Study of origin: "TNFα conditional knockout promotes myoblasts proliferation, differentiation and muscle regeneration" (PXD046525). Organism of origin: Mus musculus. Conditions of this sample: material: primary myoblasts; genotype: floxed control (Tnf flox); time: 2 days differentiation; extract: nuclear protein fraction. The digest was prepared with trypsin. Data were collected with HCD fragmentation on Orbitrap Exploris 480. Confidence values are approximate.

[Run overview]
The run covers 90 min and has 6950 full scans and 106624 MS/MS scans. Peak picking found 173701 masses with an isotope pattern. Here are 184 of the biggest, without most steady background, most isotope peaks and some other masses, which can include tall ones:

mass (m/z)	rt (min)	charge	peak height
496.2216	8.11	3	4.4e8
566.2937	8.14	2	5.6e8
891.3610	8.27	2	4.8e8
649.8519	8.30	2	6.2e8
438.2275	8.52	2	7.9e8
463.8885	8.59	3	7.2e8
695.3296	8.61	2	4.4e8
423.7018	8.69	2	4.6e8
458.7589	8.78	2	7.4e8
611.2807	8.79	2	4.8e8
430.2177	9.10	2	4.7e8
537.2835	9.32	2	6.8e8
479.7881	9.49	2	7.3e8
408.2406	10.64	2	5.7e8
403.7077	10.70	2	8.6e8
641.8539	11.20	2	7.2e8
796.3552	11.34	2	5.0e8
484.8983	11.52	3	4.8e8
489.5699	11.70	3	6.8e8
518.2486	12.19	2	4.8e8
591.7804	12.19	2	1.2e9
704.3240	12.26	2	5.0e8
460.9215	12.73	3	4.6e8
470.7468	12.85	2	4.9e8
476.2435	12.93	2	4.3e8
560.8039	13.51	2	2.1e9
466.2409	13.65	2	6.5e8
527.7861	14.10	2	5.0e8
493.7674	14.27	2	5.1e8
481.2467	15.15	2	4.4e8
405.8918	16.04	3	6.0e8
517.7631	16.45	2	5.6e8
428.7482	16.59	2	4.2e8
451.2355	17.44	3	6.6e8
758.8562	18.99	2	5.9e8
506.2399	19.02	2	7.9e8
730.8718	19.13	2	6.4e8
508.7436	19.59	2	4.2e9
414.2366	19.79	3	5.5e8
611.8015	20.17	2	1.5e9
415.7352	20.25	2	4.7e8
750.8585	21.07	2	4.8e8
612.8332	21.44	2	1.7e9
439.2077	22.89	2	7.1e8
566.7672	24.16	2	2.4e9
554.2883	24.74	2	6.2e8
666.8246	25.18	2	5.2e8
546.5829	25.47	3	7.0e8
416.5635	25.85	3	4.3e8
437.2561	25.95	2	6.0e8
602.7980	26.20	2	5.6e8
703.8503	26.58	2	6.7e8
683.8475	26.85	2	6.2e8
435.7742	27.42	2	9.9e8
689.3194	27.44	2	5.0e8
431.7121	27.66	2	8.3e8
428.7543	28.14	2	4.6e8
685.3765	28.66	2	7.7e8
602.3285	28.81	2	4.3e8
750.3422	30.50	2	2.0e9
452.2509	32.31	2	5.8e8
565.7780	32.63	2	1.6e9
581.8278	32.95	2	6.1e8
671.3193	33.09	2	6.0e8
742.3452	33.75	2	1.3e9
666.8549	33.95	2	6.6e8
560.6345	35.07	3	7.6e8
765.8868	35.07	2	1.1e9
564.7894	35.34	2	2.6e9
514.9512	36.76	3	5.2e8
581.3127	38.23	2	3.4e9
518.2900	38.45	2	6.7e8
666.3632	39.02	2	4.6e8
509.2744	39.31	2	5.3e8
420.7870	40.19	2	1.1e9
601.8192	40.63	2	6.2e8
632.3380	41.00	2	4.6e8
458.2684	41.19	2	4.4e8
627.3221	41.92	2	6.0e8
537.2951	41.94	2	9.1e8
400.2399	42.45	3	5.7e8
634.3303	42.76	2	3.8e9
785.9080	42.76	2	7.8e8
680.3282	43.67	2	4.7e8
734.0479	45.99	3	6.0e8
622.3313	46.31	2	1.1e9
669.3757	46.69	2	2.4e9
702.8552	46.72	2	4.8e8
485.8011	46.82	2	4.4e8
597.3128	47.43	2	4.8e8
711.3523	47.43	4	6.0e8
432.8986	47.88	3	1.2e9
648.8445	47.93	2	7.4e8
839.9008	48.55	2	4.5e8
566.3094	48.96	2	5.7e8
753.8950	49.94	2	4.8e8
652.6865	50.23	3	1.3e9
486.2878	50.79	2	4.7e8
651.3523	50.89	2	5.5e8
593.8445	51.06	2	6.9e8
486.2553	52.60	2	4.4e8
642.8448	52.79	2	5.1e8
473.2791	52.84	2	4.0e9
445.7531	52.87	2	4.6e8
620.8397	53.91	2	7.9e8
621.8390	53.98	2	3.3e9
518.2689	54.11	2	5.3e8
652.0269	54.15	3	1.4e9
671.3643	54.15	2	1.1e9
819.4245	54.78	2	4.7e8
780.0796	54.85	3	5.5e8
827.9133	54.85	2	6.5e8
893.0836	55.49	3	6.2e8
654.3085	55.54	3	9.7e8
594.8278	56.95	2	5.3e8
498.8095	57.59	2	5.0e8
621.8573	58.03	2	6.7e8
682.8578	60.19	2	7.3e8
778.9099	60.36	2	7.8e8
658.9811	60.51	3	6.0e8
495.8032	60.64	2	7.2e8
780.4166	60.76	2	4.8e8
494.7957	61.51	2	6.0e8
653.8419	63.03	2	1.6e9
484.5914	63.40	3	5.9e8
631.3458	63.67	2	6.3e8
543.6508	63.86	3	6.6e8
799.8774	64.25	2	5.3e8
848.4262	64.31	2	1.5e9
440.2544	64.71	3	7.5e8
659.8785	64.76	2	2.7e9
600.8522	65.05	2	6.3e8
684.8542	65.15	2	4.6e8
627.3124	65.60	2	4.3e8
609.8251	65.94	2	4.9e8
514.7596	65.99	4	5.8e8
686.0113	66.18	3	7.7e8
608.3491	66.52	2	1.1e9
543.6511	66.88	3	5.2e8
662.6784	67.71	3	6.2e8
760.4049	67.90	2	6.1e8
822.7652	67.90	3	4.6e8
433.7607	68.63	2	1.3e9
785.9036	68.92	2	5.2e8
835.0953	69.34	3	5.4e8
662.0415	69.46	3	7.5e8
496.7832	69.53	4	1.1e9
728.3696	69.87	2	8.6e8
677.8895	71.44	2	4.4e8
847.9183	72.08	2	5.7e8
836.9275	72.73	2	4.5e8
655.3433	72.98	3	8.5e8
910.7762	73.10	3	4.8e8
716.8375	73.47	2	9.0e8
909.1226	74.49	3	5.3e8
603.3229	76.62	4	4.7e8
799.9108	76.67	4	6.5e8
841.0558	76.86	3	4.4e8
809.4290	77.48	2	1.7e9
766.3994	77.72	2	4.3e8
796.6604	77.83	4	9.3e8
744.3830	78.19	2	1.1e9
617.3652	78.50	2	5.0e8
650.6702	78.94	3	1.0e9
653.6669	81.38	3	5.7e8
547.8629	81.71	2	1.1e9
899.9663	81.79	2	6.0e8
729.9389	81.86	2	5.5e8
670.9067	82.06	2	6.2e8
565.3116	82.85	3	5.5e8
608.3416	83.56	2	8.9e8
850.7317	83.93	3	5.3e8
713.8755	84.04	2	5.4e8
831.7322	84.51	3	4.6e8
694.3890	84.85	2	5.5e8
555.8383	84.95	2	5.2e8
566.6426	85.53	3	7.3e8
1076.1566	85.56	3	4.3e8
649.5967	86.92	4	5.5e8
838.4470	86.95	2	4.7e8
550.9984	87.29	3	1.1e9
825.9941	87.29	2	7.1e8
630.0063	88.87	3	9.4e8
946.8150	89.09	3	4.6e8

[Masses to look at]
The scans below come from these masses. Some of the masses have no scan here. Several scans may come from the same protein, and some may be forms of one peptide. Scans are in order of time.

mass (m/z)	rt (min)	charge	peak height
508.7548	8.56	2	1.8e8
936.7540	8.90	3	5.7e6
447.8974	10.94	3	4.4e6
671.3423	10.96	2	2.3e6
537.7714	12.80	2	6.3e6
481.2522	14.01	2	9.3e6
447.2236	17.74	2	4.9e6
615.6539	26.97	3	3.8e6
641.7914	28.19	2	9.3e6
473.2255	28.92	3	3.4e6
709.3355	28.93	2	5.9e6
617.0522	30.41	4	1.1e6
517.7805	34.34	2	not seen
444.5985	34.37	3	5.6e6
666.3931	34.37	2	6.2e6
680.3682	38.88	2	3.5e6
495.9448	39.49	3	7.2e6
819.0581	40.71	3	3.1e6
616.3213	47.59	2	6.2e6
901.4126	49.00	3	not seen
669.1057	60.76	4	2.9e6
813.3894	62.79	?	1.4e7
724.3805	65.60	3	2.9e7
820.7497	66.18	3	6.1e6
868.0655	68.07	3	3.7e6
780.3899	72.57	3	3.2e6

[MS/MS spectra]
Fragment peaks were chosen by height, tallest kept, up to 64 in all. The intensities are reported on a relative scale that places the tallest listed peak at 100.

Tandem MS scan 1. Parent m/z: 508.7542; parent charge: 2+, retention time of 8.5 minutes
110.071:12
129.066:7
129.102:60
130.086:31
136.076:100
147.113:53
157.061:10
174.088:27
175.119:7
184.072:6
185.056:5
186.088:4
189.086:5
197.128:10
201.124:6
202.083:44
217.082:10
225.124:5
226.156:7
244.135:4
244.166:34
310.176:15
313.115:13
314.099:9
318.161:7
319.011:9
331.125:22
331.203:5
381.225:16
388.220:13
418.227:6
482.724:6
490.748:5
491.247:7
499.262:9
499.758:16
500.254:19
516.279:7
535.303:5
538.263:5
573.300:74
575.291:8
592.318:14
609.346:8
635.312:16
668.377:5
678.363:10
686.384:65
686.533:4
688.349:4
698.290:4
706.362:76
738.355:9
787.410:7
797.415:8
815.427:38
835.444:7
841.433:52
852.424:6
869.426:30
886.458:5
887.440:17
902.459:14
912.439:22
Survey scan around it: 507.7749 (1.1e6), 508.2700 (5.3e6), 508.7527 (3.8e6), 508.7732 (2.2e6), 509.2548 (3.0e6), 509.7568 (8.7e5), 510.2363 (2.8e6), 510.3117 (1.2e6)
ID: NSELGQGSPK
P(correct): 0.99
Assigned peaks:
* 129.102 = y1-H2O
* 130.086 = y1-NH3
* 147.113 = y1
* 174.088 = a2
* 184.072 = b2-H2O
* 185.056 = b2-NH3
* 186.088 = int GQ
* 189.086 = int SE-CO
* 202.083 = b2
* 217.082 = int SE
* 226.156 = y2-H2O
* 244.166 = y2
* 313.115 = b3-H2O
* 314.099 = b3-NH3
* 331.125 = b3
* 388.220 = y4
* 516.279 = y5
* 573.300 = y6
* 668.377 = y7-H2O
* 686.384 = y7
* 797.415 = y8-H2O
* 815.427 = y8
* 902.459 = y9

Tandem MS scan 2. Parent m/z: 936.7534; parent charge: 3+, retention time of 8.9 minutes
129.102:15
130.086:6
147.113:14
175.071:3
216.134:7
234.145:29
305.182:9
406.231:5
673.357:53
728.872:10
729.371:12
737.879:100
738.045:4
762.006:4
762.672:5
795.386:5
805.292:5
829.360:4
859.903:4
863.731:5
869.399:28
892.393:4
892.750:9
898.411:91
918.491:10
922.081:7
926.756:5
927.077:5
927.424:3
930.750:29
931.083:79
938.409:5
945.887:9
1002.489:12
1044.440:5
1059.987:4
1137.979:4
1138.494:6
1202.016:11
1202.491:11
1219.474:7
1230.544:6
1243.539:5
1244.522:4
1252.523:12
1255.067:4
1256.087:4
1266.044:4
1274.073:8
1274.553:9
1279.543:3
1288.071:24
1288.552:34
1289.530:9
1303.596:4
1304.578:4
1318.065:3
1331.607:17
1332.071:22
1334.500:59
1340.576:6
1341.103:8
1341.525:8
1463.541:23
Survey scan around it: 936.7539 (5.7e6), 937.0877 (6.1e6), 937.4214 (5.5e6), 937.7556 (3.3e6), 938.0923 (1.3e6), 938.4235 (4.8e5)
ID: DSPSSSEDREEDEPSSRPVTSQTASK
P(correct): 0.99
Assigned peaks:
* 129.102 = y1-H2O
* 130.086 = y1-NH3
* 147.113 = y1
* 175.071 = a2
* 216.134 = y2-H2O
* 234.145 = y2
* 305.182 = y3
* 406.231 = y4
* 673.357 = y13++
* 728.872 = y14-H2O++
* 729.371 = y14-NH3++
* 737.879 = y14++
* 795.386 = y15++
* 805.292 = b8
* 869.399 = y24+++
* 898.411 = y25+++
* 918.491 = y9
* 930.750 = p-H2O+++
* 931.083 = p-NH3+++
* 945.887 = b17++
* 1002.489 = y18++
* 1137.979 = b21++
* 1202.016 = b22++
* 1219.474 = b11
* 1243.539 = b23-H2O++
* 1255.067 = y23++
* 1279.543 = b24-NH3++
* 1288.071 = b24++
* 1303.596 = y24++
* 1334.500 = b12
* 1463.541 = b13

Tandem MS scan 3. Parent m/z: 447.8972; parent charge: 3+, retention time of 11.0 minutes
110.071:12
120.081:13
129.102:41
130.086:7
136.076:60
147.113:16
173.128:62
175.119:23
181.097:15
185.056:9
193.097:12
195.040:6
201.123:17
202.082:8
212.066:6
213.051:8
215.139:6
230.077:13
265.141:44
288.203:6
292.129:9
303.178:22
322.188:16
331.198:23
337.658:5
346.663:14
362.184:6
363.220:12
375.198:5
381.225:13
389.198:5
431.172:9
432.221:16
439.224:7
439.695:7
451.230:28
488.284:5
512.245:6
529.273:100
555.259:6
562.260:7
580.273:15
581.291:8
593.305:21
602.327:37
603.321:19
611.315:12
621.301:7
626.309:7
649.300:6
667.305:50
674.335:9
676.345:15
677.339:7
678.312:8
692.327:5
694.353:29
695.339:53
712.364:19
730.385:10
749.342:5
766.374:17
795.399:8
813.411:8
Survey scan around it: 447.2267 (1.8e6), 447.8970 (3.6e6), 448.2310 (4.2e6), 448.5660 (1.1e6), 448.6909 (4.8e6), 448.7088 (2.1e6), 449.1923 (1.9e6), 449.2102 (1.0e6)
ID: ELRPDTTPEQR
P(correct): 0.99
Assigned peaks:
* 175.119 = y1
* 215.139 = a2
* 265.141 = y4++
* 303.178 = y2
* 381.225 = b3-H2O
* 432.221 = y3
* 512.245 = y4-NH3
* 529.273 = y4
* 593.305 = b5-H2O
* 611.315 = b5
* 694.353 = b6-H2O
* 695.339 = b6-NH3
* 712.364 = b6
* 795.399 = b7-H2O
* 813.411 = b7

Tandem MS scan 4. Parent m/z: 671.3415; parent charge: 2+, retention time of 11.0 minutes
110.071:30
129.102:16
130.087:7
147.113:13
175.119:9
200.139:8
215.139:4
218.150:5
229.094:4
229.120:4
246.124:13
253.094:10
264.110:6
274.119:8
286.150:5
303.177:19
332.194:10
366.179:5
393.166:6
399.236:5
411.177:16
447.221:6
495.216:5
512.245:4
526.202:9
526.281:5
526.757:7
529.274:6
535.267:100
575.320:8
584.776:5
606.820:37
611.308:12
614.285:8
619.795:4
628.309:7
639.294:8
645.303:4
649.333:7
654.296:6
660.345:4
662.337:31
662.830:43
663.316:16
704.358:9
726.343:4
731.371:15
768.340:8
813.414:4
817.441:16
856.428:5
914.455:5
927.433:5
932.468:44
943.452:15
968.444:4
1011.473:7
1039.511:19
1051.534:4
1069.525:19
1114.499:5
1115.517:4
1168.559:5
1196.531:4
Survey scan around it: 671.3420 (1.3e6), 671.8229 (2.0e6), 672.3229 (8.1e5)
The same neutral mass as scan 3, at another charge and at about the same time. Recurring here: scan 3's b7, y1, y2 and y4.
ID: ELRPDTTPEQR
P(correct): 0.99
Assigned peaks:
* 175.119 = y1
* 215.139 = a2
* 286.150 = y2-NH3
* 303.177 = y2
* 399.236 = b3
* 447.221 = b8-NH3++
* 512.245 = y4-NH3
* 529.274 = y4
* 606.820 = y10++
* 662.337 = p-H2O++
* 662.830 = p-NH3++
* 731.371 = y6
* 813.414 = b7
* 943.452 = y8
* 1039.511 = b9
Probable co-eluting peptide: SWHDIEKDNAK, 2+, precursor 671.82. Ions: y1 147.113, y2 218.150, b2 274.119, y3 332.194, b3 411.177, y5 575.320, b5 639.294, y6 704.358, y7 817.441, y8 932.468, y9 1069.525, b10 1196.531

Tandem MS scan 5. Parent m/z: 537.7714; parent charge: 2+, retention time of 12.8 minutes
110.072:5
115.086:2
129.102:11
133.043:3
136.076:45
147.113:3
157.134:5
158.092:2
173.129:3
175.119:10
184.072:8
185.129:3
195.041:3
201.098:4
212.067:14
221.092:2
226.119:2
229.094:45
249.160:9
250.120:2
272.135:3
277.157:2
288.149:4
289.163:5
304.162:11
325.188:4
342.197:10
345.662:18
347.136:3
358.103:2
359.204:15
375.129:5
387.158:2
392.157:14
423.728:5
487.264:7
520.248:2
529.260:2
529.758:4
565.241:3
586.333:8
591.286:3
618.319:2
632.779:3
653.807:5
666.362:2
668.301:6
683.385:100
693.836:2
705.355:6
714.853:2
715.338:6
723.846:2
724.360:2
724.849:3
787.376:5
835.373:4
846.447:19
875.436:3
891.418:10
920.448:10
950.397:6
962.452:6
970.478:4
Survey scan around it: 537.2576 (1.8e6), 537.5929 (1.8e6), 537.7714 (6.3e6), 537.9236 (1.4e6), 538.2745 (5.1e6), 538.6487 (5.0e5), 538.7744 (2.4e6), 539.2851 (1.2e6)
ID: NNYPVQPSR
P(correct): 0.99
Assigned peaks:
* 136.076 = immonium Y
* 158.092 = y1-NH3
* 175.119 = y1
* 201.098 = a2
* 212.067 = b2-NH3
* 226.119 = int QP
* 229.094 = b2
* 325.188 = int PVQ
* 342.197 = y6++
* 359.204 = y3
* 375.129 = b3-NH3
* 392.157 = b3
* 423.728 = y7++
* 487.264 = y4
* 529.260 = p-NH3++
* 586.333 = y5
* 666.362 = y6-NH3
* 683.385 = y6
* 846.447 = y7
Probable co-eluting peptide: LAGESESNLR, 2+, precursor 538.27. Ions: b2 185.129, y5 618.319, y6 705.355, y8 891.418, y9 962.452

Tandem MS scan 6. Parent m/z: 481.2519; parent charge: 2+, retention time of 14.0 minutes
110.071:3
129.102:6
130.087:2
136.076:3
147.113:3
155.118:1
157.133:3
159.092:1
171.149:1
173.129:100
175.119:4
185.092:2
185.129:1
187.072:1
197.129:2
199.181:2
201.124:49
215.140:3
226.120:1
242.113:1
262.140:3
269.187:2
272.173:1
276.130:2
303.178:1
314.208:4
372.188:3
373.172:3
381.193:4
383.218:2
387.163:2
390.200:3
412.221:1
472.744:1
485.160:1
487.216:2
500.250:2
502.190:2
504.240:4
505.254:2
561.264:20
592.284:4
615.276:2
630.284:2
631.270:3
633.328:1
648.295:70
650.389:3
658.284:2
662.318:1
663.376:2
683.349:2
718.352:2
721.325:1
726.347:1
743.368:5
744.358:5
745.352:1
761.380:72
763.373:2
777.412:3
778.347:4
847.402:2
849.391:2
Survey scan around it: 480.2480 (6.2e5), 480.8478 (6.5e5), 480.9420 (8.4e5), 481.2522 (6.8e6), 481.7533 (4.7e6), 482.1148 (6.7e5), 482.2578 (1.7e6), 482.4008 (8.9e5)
ID: SLLSGNQDK
P(correct): 0.99
Assigned peaks:
* 129.102 = y1-H2O
* 130.087 = y1-NH3
* 147.113 = y1
* 173.129 = a2
* 201.124 = b2
* 262.140 = y2
* 314.208 = b3
* 372.188 = y3-H2O
* 373.172 = y3-NH3
* 381.193 = y7++
* 387.163 = int SGNQ
* 390.200 = y3
* 487.216 = y4-NH3
* 504.240 = y4
* 561.264 = y5
* 630.284 = y6-H2O
* 631.270 = y6-NH3
* 648.295 = y6
* 743.368 = y7-H2O
* 744.358 = y7-NH3
* 761.380 = y7

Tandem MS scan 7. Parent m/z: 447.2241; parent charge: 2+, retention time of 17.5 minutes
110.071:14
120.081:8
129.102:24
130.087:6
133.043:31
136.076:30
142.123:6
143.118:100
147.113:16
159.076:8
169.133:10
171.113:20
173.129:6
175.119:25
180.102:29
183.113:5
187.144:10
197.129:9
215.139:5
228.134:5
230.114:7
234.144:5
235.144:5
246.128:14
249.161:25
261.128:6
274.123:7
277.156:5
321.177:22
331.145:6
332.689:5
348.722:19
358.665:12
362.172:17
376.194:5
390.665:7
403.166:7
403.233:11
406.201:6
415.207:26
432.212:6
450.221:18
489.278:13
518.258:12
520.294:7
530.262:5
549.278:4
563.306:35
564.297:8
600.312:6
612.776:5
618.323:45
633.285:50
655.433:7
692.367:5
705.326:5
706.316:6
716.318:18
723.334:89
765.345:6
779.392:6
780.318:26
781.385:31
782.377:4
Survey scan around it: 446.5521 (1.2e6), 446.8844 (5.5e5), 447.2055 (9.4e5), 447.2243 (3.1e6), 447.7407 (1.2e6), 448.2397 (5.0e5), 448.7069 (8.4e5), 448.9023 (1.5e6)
ID: GLC[+57.0215]LESSK
P(correct): 0.99
Assigned peaks:
* 129.102 = y1-H2O
* 130.087 = y1-NH3
* 133.043 = immonium C(cam)
* 143.118 = a2
* 147.113 = y1
* 171.113 = b2
* 234.144 = y2
* 321.177 = y3
* 331.145 = b3
* 362.172 = y6++
* 403.166 = int C[+57.0215]LE
* 432.212 = y4-H2O
* 450.221 = y4
* 563.306 = y5
* 705.326 = y6-H2O
* 706.316 = y6-NH3
* 723.334 = y6

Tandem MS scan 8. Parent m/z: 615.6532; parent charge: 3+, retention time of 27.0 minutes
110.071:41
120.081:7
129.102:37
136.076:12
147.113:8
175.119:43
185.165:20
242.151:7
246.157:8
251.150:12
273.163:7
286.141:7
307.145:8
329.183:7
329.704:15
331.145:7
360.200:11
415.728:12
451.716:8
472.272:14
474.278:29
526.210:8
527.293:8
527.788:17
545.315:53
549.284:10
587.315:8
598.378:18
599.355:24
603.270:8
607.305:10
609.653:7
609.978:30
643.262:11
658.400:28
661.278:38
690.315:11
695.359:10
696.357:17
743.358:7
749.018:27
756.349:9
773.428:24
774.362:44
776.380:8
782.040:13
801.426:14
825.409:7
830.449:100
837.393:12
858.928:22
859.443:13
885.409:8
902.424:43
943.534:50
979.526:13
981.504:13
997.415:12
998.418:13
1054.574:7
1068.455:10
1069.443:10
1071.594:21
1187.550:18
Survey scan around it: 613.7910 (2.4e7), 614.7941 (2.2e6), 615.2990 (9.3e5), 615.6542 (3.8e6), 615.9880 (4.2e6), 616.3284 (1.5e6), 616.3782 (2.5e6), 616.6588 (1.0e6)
ID: KDESNSIQLGDLAGNKR
P(correct): 0.99
Assigned peaks:
* 175.119 = y1
* 242.151 = int IQ
* 273.163 = y5++
* 286.141 = int LGD
* 329.183 = int SIQ
* 329.704 = y6++
* 331.145 = b6++
* 415.728 = y8++
* 451.716 = b8++
* 472.272 = y9++
* 474.278 = y4
* 527.293 = y10-H2O++
* 527.788 = y10-NH3++
* 545.315 = y5
* 609.653 = p-H2O+++
* 609.978 = p-NH3+++
* 643.262 = b6-H2O
* 658.400 = y6
* 661.278 = b6
* 756.349 = b7-H2O
* 773.428 = y7
* 774.362 = b7
* 801.426 = y15++
* 830.449 = y8
* 858.928 = y16++
* 902.424 = b8
* 943.534 = y9
* 1054.574 = y10-NH3
* 1071.594 = y10
* 1187.550 = b11

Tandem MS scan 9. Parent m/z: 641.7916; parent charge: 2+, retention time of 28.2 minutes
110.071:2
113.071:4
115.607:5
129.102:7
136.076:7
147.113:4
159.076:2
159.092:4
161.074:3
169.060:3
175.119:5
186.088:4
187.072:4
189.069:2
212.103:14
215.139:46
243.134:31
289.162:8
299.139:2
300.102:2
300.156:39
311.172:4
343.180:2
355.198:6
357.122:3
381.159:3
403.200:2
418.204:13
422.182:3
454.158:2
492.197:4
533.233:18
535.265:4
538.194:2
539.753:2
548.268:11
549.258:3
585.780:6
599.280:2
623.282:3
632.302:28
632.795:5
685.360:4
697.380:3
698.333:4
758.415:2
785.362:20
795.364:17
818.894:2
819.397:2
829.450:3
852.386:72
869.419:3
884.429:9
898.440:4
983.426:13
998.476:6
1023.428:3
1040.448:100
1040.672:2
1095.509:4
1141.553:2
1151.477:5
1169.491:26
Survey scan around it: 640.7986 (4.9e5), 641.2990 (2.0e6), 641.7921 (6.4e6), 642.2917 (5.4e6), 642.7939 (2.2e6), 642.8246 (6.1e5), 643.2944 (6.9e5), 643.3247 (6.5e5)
ID: IEGMGYVDENR
P(correct): 0.99
Assigned peaks:
* 136.076 = immonium Y
* 159.076 = int EG-CO
* 161.074 = int GM-CO
* 169.060 = int EG-H2O
* 175.119 = y1
* 187.072 = int EG
* 189.069 = int GM
* 215.139 = a2
* 243.134 = b2
* 289.162 = y2
* 300.156 = b3
* 418.204 = y3
* 533.233 = y4
* 632.302 = y5
* 795.364 = y6
* 852.386 = y7
* 983.426 = y8
* 1023.428 = y9-NH3
* 1040.448 = y9
* 1151.477 = y10-H2O
* 1169.491 = y10

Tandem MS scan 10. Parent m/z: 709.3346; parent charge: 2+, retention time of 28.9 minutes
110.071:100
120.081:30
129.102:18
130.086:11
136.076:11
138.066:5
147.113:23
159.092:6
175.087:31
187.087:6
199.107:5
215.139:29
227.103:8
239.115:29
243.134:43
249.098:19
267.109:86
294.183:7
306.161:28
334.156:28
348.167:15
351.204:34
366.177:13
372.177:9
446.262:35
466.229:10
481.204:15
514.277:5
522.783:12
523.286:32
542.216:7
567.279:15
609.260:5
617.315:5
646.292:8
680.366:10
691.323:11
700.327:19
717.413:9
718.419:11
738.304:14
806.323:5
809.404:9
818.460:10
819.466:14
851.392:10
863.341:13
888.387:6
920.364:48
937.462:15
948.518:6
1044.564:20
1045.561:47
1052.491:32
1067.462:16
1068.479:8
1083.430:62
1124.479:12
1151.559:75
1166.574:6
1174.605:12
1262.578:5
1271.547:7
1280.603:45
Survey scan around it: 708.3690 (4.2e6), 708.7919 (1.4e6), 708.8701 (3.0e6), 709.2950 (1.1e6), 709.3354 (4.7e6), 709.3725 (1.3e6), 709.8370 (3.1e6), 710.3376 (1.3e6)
ID: HEVDQELTDGFK
P(correct): 0.99
Assigned peaks:
* 110.071 = immonium H
* 120.081 = immonium F
* 129.102 = y1-H2O
* 130.086 = y1-NH3
* 147.113 = y1
* 215.139 = int LT
* 239.115 = a2
* 249.098 = b2-H2O
* 267.109 = b2
* 294.183 = y2
* 348.167 = b3-H2O
* 351.204 = y3
* 366.177 = b3
* 466.229 = y4
* 481.204 = b4
* 567.279 = y5
* 609.260 = b5
* 680.366 = y6
* 700.327 = p-H2O++
* 738.304 = b6
* 809.404 = y7
* 851.392 = b7
* 937.462 = y8
* 1052.491 = y9
* 1067.462 = b9
* 1124.479 = b10
* 1151.559 = y10
* 1262.578 = y11-H2O
* 1271.547 = b11
* 1280.603 = y11
Probable co-eluting peptide: LEEPETGTIPTTK, 2+, precursor 708.37. Ions: b2 243.134, b3 372.177, y4 446.262, y7 717.413, y8 818.460, y10 1044.564

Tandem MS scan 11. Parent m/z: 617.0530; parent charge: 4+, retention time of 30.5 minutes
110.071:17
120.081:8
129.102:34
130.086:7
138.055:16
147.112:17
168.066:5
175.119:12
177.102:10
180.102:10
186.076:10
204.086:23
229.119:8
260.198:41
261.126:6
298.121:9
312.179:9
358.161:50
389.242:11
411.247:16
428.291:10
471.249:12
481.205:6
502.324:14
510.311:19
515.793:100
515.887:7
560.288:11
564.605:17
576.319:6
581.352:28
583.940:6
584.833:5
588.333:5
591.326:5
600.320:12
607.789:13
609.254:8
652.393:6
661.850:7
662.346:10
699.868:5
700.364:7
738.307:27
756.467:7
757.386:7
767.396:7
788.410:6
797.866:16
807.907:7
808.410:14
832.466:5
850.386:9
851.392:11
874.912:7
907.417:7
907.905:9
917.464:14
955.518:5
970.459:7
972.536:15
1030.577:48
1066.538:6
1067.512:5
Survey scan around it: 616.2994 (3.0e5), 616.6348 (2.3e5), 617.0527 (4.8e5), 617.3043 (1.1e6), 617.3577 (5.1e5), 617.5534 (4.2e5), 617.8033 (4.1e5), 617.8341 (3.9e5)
Against scan 10, the neutral mass is about 1047.53 Da heavier. The peaks in common include that scan's b4, b6 and b7.
ID: HEVDQELTDGFKN[+0.9840]GQNAAVVHR
P(correct): 0.90
Assigned peaks:
* 110.071 = immonium H
* 120.081 = immonium F
* 175.119 = y1
* 312.179 = y2
* 411.247 = y3
* 481.205 = b4
* 510.311 = y4
* 581.352 = y5
* 652.393 = y6
* 699.868 = y13++
* 700.364 = y13++ iso1
* 738.307 = b6
* 757.386 = y14++
* 807.907 = y15++
* 850.386 = b15++
* 851.392 = b7
* 907.417 = b16++
* 1066.538 = y10

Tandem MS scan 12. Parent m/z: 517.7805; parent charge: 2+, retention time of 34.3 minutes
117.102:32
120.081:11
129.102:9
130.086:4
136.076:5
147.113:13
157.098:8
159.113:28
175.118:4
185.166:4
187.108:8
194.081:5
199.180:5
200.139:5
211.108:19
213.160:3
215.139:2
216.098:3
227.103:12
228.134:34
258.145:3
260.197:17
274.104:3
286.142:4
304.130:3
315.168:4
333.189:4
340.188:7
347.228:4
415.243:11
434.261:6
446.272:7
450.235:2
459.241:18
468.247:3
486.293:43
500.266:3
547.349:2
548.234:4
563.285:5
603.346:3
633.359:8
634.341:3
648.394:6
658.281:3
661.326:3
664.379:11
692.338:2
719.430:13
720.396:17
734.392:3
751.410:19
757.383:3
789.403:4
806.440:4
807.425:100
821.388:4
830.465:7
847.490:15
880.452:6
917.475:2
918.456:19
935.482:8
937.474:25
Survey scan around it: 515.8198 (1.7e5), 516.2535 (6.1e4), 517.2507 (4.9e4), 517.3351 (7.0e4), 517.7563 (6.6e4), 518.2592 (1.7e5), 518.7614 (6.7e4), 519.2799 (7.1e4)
ID: VQSSFPEIK
P(correct): 0.99
Assigned peaks:
* 120.081 = immonium F
* 129.102 = y1-H2O
* 130.086 = y1-NH3
* 147.113 = y1
* 200.139 = a2
* 211.108 = b2-NH3
* 216.098 = int QS
* 227.103 = int PE
* 228.134 = b2
* 260.197 = y2
* 315.168 = b3
* 340.188 = int PEI
* 459.241 = y8-H2O++
* 468.247 = y8++
* 486.293 = y4
* 633.359 = y5
* 720.396 = y6
* 807.425 = y7
* 917.475 = y8-H2O
* 918.456 = y8-NH3
* 935.482 = y8

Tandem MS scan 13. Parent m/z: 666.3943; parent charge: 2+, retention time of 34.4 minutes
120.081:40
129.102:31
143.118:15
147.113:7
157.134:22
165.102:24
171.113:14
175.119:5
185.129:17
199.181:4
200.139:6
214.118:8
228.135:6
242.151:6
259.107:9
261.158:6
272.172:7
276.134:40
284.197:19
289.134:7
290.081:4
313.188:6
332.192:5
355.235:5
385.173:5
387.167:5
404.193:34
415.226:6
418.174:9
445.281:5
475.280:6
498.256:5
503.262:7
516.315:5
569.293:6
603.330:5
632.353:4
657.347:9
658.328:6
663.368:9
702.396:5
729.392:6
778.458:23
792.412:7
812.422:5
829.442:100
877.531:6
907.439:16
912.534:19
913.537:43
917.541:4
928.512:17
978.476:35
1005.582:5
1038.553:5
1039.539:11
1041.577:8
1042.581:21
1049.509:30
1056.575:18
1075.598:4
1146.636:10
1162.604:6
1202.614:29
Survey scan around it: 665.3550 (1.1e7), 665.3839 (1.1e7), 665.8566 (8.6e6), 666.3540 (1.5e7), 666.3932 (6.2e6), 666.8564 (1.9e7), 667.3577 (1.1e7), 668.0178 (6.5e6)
ID: AAALQVPHAVGAVK
P(correct): 0.90
Assigned peaks:
* 129.102 = y1-H2O
* 147.113 = y1
* 214.118 = b3
* 778.458 = y8
* 877.531 = y9
* 1005.582 = y10
Probable co-eluting peptide: GILAADESTGSIAK, 2+, precursor 666.86. Ions: b2 171.113, b3 284.197, b4 355.235, y7 663.368, y8 792.412, y9 907.439, y10 978.476, y11 1049.509

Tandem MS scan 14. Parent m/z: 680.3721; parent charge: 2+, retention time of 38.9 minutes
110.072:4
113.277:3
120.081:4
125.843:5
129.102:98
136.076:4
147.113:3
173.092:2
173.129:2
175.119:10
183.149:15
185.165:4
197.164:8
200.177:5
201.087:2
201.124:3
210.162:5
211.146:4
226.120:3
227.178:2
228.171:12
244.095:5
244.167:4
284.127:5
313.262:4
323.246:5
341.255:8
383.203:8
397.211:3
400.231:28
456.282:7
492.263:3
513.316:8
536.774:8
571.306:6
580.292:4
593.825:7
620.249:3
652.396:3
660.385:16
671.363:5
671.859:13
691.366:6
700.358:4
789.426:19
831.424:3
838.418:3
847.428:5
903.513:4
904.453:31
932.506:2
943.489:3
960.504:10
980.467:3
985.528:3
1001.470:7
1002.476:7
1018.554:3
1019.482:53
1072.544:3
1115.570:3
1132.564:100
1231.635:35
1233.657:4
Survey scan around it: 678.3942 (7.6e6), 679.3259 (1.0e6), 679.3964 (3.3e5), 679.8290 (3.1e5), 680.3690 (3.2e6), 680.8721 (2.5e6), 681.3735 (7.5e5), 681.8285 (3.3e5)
ID: KVIDDEFLPQR
P(correct): 0.90
Assigned peaks:
* 120.081 = immonium F
* 175.119 = y1
* 200.177 = a2
* 210.162 = b2-H2O
* 211.146 = b2-NH3
* 226.120 = int PQ
* 228.171 = b2
* 313.262 = a3
* 323.246 = b3-H2O
* 341.255 = b3
* 383.203 = y3-NH3
* 400.231 = y3
* 456.282 = b4
* 513.316 = y4
* 571.306 = b5
* 660.385 = y5
* 671.363 = p-H2O++
* 671.859 = p-NH3++
* 700.358 = b6
* 789.426 = y6
* 847.428 = b7
* 904.453 = y7
* 932.506 = a8
* 960.504 = b8
* 1001.470 = y8-H2O
* 1002.476 = y8-H2O iso1
* 1019.482 = y8
* 1132.564 = y9
* 1231.635 = y10

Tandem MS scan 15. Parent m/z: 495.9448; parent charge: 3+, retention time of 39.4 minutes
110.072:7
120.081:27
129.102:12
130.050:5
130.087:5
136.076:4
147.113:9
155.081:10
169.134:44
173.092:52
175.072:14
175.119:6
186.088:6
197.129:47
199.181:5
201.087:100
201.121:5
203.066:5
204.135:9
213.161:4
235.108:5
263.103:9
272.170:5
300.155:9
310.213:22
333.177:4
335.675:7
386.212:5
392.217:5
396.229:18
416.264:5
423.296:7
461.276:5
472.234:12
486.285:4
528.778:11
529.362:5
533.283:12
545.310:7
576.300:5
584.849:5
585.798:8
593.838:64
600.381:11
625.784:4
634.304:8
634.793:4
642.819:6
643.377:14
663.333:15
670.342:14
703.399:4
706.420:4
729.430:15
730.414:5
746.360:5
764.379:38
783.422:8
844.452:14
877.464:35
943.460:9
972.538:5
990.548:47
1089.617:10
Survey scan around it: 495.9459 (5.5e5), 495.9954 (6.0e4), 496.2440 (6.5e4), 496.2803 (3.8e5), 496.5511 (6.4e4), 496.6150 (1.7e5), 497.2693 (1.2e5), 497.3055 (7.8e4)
ID: AEVPVLLTSDKEGK
P(correct): 0.99
Assigned peaks:
* 129.102 = y1-H2O
* 130.087 = y1-NH3
* 147.113 = y1
* 169.134 = int VP-CO
* 173.092 = a2
* 197.129 = int VP
* 201.087 = b2
* 204.135 = y2
* 213.161 = int VL
* 300.155 = b3
* 310.213 = int PVL
* 333.177 = y3
* 396.229 = y11+++
* 423.296 = int PVLL
* 461.276 = y4
* 545.310 = y10++
* 576.300 = y5
* 593.838 = y11++
* 643.377 = y12++
* 663.333 = y6
* 764.379 = y7
* 877.464 = y8
* 972.538 = y9-H2O
* 990.548 = y9
* 1089.617 = y10
Probable co-eluting peptide: DSNNLC[+57.0215]LHFNPR, 3+, precursor 496.23. Ions: y1 175.119, b2 203.066, y2 272.170, y3 386.212, y4 533.283, y5 670.342, y6 783.422, y7 943.460

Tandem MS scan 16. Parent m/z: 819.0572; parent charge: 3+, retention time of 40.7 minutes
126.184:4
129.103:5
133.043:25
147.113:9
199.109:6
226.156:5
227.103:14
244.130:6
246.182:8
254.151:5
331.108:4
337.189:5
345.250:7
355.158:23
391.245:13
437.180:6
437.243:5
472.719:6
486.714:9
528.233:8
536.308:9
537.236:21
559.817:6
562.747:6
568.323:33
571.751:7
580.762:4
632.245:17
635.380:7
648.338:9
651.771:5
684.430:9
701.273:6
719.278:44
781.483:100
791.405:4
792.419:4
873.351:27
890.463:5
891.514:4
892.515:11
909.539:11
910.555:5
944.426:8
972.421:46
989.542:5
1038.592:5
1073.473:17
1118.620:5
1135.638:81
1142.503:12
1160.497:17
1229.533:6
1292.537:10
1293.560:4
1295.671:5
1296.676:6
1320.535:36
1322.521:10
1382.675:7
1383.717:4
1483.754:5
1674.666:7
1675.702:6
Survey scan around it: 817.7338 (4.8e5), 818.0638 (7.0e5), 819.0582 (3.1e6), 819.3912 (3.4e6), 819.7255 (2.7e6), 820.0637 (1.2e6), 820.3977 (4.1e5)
ID: RDC[+57.0215]AESPGVTSC[+57.0215]PEQPPEIVVK
P(correct): 0.99
Assigned peaks:
* 129.103 = y1-H2O
* 133.043 = immonium C(cam)
* 147.113 = y1
* 199.109 = int PE-CO
* 227.103 = int PE
* 246.182 = y2
* 254.151 = int PGV
* 345.250 = y3
* 391.245 = y7++
* 437.180 = b8++
* 437.243 = int PPEI
* 486.714 = b9++
* 528.233 = b10-H2O++
* 536.308 = int PPEIV
* 537.236 = b10++
* 568.323 = y10++
* 571.751 = b11-H2O++
* 580.762 = b11++
* 632.245 = b5
* 635.380 = int PPEIVV
* 648.338 = y11++
* 651.771 = b12-H2O++
* 684.430 = y6
* 701.273 = b6-H2O
* 719.278 = b6
* 781.483 = y7
* 873.351 = b8
* 892.515 = y8-NH3
* 909.539 = y8
* 944.426 = a9
* 972.421 = b9
* 1038.592 = y9
* 1073.473 = b10
* 1118.620 = y10-NH3
* 1135.638 = y10
* 1142.503 = b11-H2O
* 1160.497 = b11
* 1292.537 = a12
* 1295.671 = y11
* 1296.676 = y11 iso1
* 1320.535 = b12
* 1483.754 = y13

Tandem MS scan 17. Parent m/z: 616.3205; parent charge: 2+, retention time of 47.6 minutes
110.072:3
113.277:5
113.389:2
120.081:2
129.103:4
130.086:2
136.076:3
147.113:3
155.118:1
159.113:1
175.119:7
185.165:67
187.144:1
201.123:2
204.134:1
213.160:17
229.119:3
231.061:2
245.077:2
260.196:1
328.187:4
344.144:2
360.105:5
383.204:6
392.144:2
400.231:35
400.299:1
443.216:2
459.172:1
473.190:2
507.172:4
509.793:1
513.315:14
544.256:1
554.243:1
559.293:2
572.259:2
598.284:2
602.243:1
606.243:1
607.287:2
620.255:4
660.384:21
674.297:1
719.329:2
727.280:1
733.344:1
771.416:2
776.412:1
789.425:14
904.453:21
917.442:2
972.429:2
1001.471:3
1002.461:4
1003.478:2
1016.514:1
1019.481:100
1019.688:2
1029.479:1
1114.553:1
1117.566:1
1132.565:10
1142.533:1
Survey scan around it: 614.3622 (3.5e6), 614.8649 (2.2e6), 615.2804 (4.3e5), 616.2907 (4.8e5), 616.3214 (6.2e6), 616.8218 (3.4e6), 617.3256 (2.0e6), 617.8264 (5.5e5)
Compared with scan 14, this peptide measures about 128.10 Da lighter. Shared peaks include scan 14's y1, y3, y4, y5, y6, y7, y8 and y9. Moved by the same mass: scan 14's b4 to 328.187 (b3 here), b6 to 572.259 (b5 here), b7 to 719.329 (b6 here).
ID: VIDDEFLPQR
P(correct): 0.99
Assigned peaks:
* 120.081 = immonium F
* 175.119 = y1
* 185.165 = a2
* 201.123 = int ID-CO
* 213.160 = b2
* 229.119 = int ID
* 231.061 = int DD
* 245.077 = int DE
* 328.187 = b3
* 344.144 = int IDD
* 360.105 = int DDE
* 383.204 = y3-NH3
* 392.144 = int DEF
* 400.231 = y3
* 443.216 = b4
* 473.190 = int IDDE
* 507.172 = int DDEF
* 513.315 = y4
* 554.243 = b5-H2O
* 572.259 = b5
* 660.384 = y5
* 719.329 = b6
* 771.416 = y6-H2O
* 789.425 = y6
* 904.453 = y7
* 1001.471 = y8-H2O
* 1002.461 = y8-NH3
* 1019.481 = y8
* 1114.553 = y9-H2O
* 1132.565 = y9

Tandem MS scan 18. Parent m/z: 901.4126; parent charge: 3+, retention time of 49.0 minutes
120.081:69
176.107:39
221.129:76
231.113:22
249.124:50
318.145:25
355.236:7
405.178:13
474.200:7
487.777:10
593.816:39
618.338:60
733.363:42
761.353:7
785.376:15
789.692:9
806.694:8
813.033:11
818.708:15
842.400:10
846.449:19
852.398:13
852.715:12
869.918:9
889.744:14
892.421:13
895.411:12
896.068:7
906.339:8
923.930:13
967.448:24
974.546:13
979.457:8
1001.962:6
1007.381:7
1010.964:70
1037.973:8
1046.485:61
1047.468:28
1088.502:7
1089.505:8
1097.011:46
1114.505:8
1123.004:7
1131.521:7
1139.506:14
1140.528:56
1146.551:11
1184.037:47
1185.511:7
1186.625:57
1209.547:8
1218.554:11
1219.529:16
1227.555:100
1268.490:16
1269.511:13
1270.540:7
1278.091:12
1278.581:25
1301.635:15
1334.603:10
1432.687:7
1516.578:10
ID: FTSSSTASSYNHMDPDKLN[+0.9840]GLWSR
P(correct): 0.99
Assigned peaks:
* 120.081 = immonium F
* 221.129 = a2
* 231.113 = b2-H2O
* 249.124 = b2
* 318.145 = b3-H2O
* 405.178 = b4-H2O
* 487.777 = y8++
* 593.816 = y10++
* 618.338 = y5
* 733.363 = y6
* 785.376 = y13++
* 789.692 = y21+++
* 818.708 = y22+++
* 842.400 = y14++
* 846.449 = y7
* 895.411 = p-H2O+++
* 923.930 = y15++
* 967.448 = y16++
* 974.546 = y8
* 1001.962 = y17-H2O++
* 1010.964 = y17++
* 1037.973 = y18-NH3++
* 1046.485 = y18++
* 1088.502 = y19-NH3++
* 1097.011 = y19++
* 1131.521 = y20-H2O++
* 1140.528 = y20++
* 1184.037 = y21++
* 1186.625 = y10
* 1218.554 = y22-H2O++
* 1227.555 = y22++
* 1270.540 = b12
* 1278.091 = y23++
* 1301.635 = y11
* 1432.687 = y12

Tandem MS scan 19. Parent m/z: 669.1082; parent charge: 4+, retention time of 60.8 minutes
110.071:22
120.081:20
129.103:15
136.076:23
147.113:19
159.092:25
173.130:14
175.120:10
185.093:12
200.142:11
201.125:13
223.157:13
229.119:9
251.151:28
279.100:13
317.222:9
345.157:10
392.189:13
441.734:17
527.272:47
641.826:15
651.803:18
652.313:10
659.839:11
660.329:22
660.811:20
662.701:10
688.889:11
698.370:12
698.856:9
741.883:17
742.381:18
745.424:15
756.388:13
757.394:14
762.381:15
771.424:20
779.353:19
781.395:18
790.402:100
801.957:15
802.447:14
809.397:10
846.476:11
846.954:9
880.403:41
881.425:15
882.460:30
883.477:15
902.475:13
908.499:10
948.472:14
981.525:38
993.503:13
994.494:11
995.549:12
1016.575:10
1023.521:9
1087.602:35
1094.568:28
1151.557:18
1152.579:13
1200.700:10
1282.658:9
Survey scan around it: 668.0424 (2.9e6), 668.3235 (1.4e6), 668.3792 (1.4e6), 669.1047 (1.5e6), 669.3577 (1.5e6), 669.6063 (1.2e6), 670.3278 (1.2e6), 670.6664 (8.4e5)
ID: VPKPTTEEVLPSLTSADHPLEDGLK
P(correct): 0.99
Assigned peaks:
* 110.071 = immonium H
* 129.103 = y1-H2O
* 147.113 = y1
* 317.222 = y3
* 441.734 = b8++
* 527.272 = y15+++
* 641.826 = y12++
* 698.370 = y13++
* 741.883 = y14++
* 742.381 = y14++ iso1
* 771.424 = y7
* 781.395 = y15-H2O++
* 790.402 = y15++
* 846.954 = y16++
* 882.460 = b8
* 883.477 = b17++
* 908.499 = y8
* 981.525 = b9
* 1023.521 = y9
* 1094.568 = y10
* 1282.658 = y12

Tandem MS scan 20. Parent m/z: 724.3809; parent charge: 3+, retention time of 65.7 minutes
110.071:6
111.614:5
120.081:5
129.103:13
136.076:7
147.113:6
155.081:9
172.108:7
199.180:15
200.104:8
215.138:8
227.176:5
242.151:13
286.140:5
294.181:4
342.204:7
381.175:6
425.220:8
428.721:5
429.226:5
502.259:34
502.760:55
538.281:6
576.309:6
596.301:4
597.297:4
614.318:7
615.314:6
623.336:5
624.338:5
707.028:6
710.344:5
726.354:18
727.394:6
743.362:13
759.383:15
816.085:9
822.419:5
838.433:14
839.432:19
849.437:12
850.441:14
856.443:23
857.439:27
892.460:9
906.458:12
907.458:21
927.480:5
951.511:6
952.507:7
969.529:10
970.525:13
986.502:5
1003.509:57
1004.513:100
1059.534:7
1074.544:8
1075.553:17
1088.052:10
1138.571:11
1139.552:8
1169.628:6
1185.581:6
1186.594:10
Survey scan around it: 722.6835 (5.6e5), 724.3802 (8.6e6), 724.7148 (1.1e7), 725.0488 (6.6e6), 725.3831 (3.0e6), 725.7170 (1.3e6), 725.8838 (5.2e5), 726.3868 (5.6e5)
ID: ELKDQELIQAPGPESELFK
P(correct): 0.99
Assigned peaks:
* 120.081 = immonium F
* 129.103 = y1-H2O
* 147.113 = y1
* 155.081 = int PG
* 172.108 = int QA-CO
* 199.180 = int LI-CO
* 200.104 = int QA
* 215.138 = a2
* 227.176 = int LI
* 242.151 = int IQ
* 294.181 = y2
* 381.175 = int PGPE
* 425.220 = y7++
* 428.721 = b7++
* 429.226 = b7++ iso1
* 502.259 = y9++
* 576.309 = b10-NH3++
* 596.301 = b5-H2O
* 597.297 = b5-NH3
* 614.318 = b5
* 623.336 = y5
* 624.338 = b11-H2O++
* 743.362 = b6
* 838.433 = b7-H2O
* 849.437 = y7
* 856.443 = b7
* 906.458 = y8
* 951.511 = b8-H2O
* 952.507 = b8-NH3
* 969.529 = b8
* 1003.509 = y9
* 1004.513 = b18-NH3++
* 1074.544 = y10
* 1185.581 = y11-NH3

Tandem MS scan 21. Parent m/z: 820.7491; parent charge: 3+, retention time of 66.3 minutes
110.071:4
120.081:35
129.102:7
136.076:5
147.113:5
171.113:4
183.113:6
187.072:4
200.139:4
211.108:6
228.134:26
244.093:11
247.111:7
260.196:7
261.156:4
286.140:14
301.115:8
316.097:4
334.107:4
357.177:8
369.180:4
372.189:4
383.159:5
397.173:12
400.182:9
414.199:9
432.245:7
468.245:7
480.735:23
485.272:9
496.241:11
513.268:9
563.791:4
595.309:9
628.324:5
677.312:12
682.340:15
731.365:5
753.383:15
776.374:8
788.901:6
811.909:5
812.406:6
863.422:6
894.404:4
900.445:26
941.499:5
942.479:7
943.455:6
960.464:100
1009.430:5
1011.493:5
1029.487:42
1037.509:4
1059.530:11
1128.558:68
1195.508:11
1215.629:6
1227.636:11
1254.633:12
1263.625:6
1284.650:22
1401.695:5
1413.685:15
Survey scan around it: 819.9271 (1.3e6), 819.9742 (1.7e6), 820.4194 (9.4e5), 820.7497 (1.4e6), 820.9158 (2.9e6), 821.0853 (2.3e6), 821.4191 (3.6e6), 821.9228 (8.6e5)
ID: VADLSSTGPIQGAGFVPSVGTEENK
P(correct): 0.99
Assigned peaks:
* 120.081 = immonium F
* 129.102 = y1-H2O
* 147.113 = y1
* 171.113 = b2
* 261.156 = y2
* 286.140 = b3
* 372.189 = y3-H2O
* 468.245 = b5-H2O
* 480.735 = y9++
* 677.312 = y6
* 731.365 = b8
* 776.374 = y7
* 941.499 = b10
* 960.464 = y9
* 1059.530 = y10
* 1254.633 = b14
* 1263.625 = y12
* 1401.695 = b15
Probable co-eluting peptide: LNEGVVEFASYGDLK, 2+, precursor 820.92. Ions: b2 228.134, y2 260.196, b3 357.177, b4 414.199, y4 432.245, b5 513.268, y5 595.309, y6 682.340, y7 753.383, y8 900.445, y9 1029.487, y10 1128.558, y12 1284.650, y13 1413.685

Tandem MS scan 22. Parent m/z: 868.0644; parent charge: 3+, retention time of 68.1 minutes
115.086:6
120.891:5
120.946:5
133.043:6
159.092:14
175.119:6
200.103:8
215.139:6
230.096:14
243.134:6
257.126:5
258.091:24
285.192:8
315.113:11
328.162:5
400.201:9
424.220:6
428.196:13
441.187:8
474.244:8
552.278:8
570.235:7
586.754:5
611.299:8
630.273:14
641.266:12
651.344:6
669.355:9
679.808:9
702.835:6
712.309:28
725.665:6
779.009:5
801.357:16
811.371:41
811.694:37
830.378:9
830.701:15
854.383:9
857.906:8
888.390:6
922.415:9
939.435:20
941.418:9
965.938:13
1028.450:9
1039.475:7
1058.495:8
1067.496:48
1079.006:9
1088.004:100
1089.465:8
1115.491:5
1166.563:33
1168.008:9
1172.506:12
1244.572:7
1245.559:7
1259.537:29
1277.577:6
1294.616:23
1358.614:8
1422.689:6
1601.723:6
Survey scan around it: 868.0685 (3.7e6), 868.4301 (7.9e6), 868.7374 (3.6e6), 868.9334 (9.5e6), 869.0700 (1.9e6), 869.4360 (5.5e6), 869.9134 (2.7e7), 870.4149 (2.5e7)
ID: LGPC[+57.0215]PFSELGWVSGSSSGGEHGNQR
P(correct): 0.99
Assigned peaks:
* 133.043 = immonium C(cam)
* 159.092 = immonium W
* 175.119 = y1
* 215.139 = int EL-CO
* 230.096 = int PC[+57.0215]-CO
* 243.134 = int EL
* 258.091 = int PC[+57.0215]
* 315.113 = int GPC[+57.0215]
* 400.201 = y3-NH3
* 428.196 = b4
* 474.244 = y4
* 586.754 = y12++
* 611.299 = y5
* 630.273 = y13++
* 679.808 = y14++
* 779.009 = y22+++
* 801.357 = y16++
* 854.383 = y8
* 857.906 = y17++
* 888.390 = b8
* 922.415 = y18++
* 941.418 = y9
* 965.938 = y19++
* 1028.450 = y10
* 1039.475 = y20++
* 1058.495 = b10
* 1079.006 = y21-H2O++
* 1088.004 = y21++
* 1115.491 = y11
* 1168.008 = y22++
* 1172.506 = y12
* 1244.572 = b11
* 1259.537 = y13
* 1358.614 = y14
* 1601.723 = y16

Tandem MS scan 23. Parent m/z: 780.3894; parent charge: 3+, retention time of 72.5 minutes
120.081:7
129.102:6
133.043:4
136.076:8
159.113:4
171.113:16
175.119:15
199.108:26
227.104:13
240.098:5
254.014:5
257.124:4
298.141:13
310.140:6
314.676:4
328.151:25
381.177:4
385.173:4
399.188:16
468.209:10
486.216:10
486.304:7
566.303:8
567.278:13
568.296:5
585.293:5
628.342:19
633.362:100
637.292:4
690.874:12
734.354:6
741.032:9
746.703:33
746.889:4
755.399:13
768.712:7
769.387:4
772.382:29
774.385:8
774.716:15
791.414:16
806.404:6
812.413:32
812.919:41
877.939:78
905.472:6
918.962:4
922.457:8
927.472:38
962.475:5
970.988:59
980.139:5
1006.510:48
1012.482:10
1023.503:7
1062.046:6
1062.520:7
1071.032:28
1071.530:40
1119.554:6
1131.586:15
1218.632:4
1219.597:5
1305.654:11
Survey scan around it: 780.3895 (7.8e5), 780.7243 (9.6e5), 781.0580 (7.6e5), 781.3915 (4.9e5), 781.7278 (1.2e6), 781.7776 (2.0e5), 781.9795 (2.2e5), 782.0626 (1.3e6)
ID: TPEASVMNEDPISNLCRPPLR
P(correct): 0.99
Assigned peaks:
* 171.113 = a2
* 175.119 = y1
* 199.108 = b2
* 227.104 = int PE
* 298.141 = int PEA
* 310.140 = b3-H2O
* 328.151 = b3
* 381.177 = b4-H2O
* 385.173 = int PEAS
* 399.188 = b4
* 468.209 = b5-H2O
* 486.216 = b5
* 567.278 = b6-H2O
* 585.293 = b6
* 633.362 = y11++
* 690.874 = y12++
* 746.703 = y20+++
* 746.889 = y13-NH3++
* 755.399 = y13++
* 774.385 = p-H2O+++
* 774.716 = p-NH3+++
* 812.413 = y14++
* 812.919 = y14++ iso1
* 877.939 = y15++
* 918.962 = y16-NH3++
* 927.472 = y16++
* 962.475 = y17-NH3++
* 970.988 = y17++
* 1006.510 = y18++
* 1062.520 = y19-NH3++
* 1071.032 = y19++
* 1071.530 = y19++ iso1
* 1119.554 = y20++

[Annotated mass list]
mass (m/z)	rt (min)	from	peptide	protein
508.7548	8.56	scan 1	NSELGQGSPK	Map4
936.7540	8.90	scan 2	DSPSSSEDREEDEPSSRPVTSQTASK	Tor1aip1
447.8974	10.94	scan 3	ELRPDTTPEQR	Map4
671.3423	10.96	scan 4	ELRPDTTPEQR	Map4
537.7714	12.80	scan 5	NNYPVQPSR	Map4
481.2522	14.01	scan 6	SLLSGNQDK	Map4
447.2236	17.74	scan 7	GLC[+57.0215]LESSK	Map4
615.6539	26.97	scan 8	KDESNSIQLGDLAGNKR	Map4
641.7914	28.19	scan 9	IEGMGYVDENR	Map4
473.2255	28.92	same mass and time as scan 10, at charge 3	HEVDQELTDGFK	Tor1aip1
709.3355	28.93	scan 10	HEVDQELTDGFK	Tor1aip1
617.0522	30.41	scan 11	HEVDQELTDGFKN[+0.9840]GQNAAVVHR	Tor1aip1
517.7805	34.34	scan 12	VQSSFPEIK	Map4
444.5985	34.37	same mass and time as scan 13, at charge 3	AAALQVPHAVGAVK	Map4
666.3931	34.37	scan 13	AAALQVPHAVGAVK	Map4
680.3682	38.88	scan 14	KVIDDEFLPQR	Map4
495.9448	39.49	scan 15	AEVPVLLTSDKEGK	Map4
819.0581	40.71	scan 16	RDC[+57.0215]AESPGVTSC[+57.0215]PEQPPEIVVK	Map4
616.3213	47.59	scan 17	VIDDEFLPQR	Map4
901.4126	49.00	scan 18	FTSSSTASSYNHMDPDKLN[+0.9840]GLWSR	Tor1aip1
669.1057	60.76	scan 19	VPKPTTEEVLPSLTSADHPLEDGLK	Map4
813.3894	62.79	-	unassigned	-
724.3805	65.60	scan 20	ELKDQELIQAPGPESELFK	Map4
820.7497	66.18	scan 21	VADLSSTGPIQGAGFVPSVGTEENK	Map4
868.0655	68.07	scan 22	LGPC[+57.0215]PFSELGWVSGSSSGGEHGNQR	Map4
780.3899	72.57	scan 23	TPEASVMNEDPISNLCRPPLR	Tor1aip1

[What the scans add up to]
- Scans 1, 3, 4, 5, 6, 7, 8, 9, 12, 13, 14, 15, 16, 17, 19, 20, 21 and 22: 17 peptides of Microtubule-associated protein (Map4, A0A0G2JFH2). These scans cover residues 82-117, 195-216, 231-239, 301-325, 333-357, 367-385, 413-426, 449-456, 553-561, 587-596, 620-636, 648-672, 698-706 and 721-731 of its 1441 residues.
- Scans 2, 10, 11, 18 and 23: 5 peptides of Torsin-1A-interacting protein 1 (Tor1aip1, Q921T2). These scans cover residues 150-175, 180-200, 471-492 and 552-575 of its 595 residues.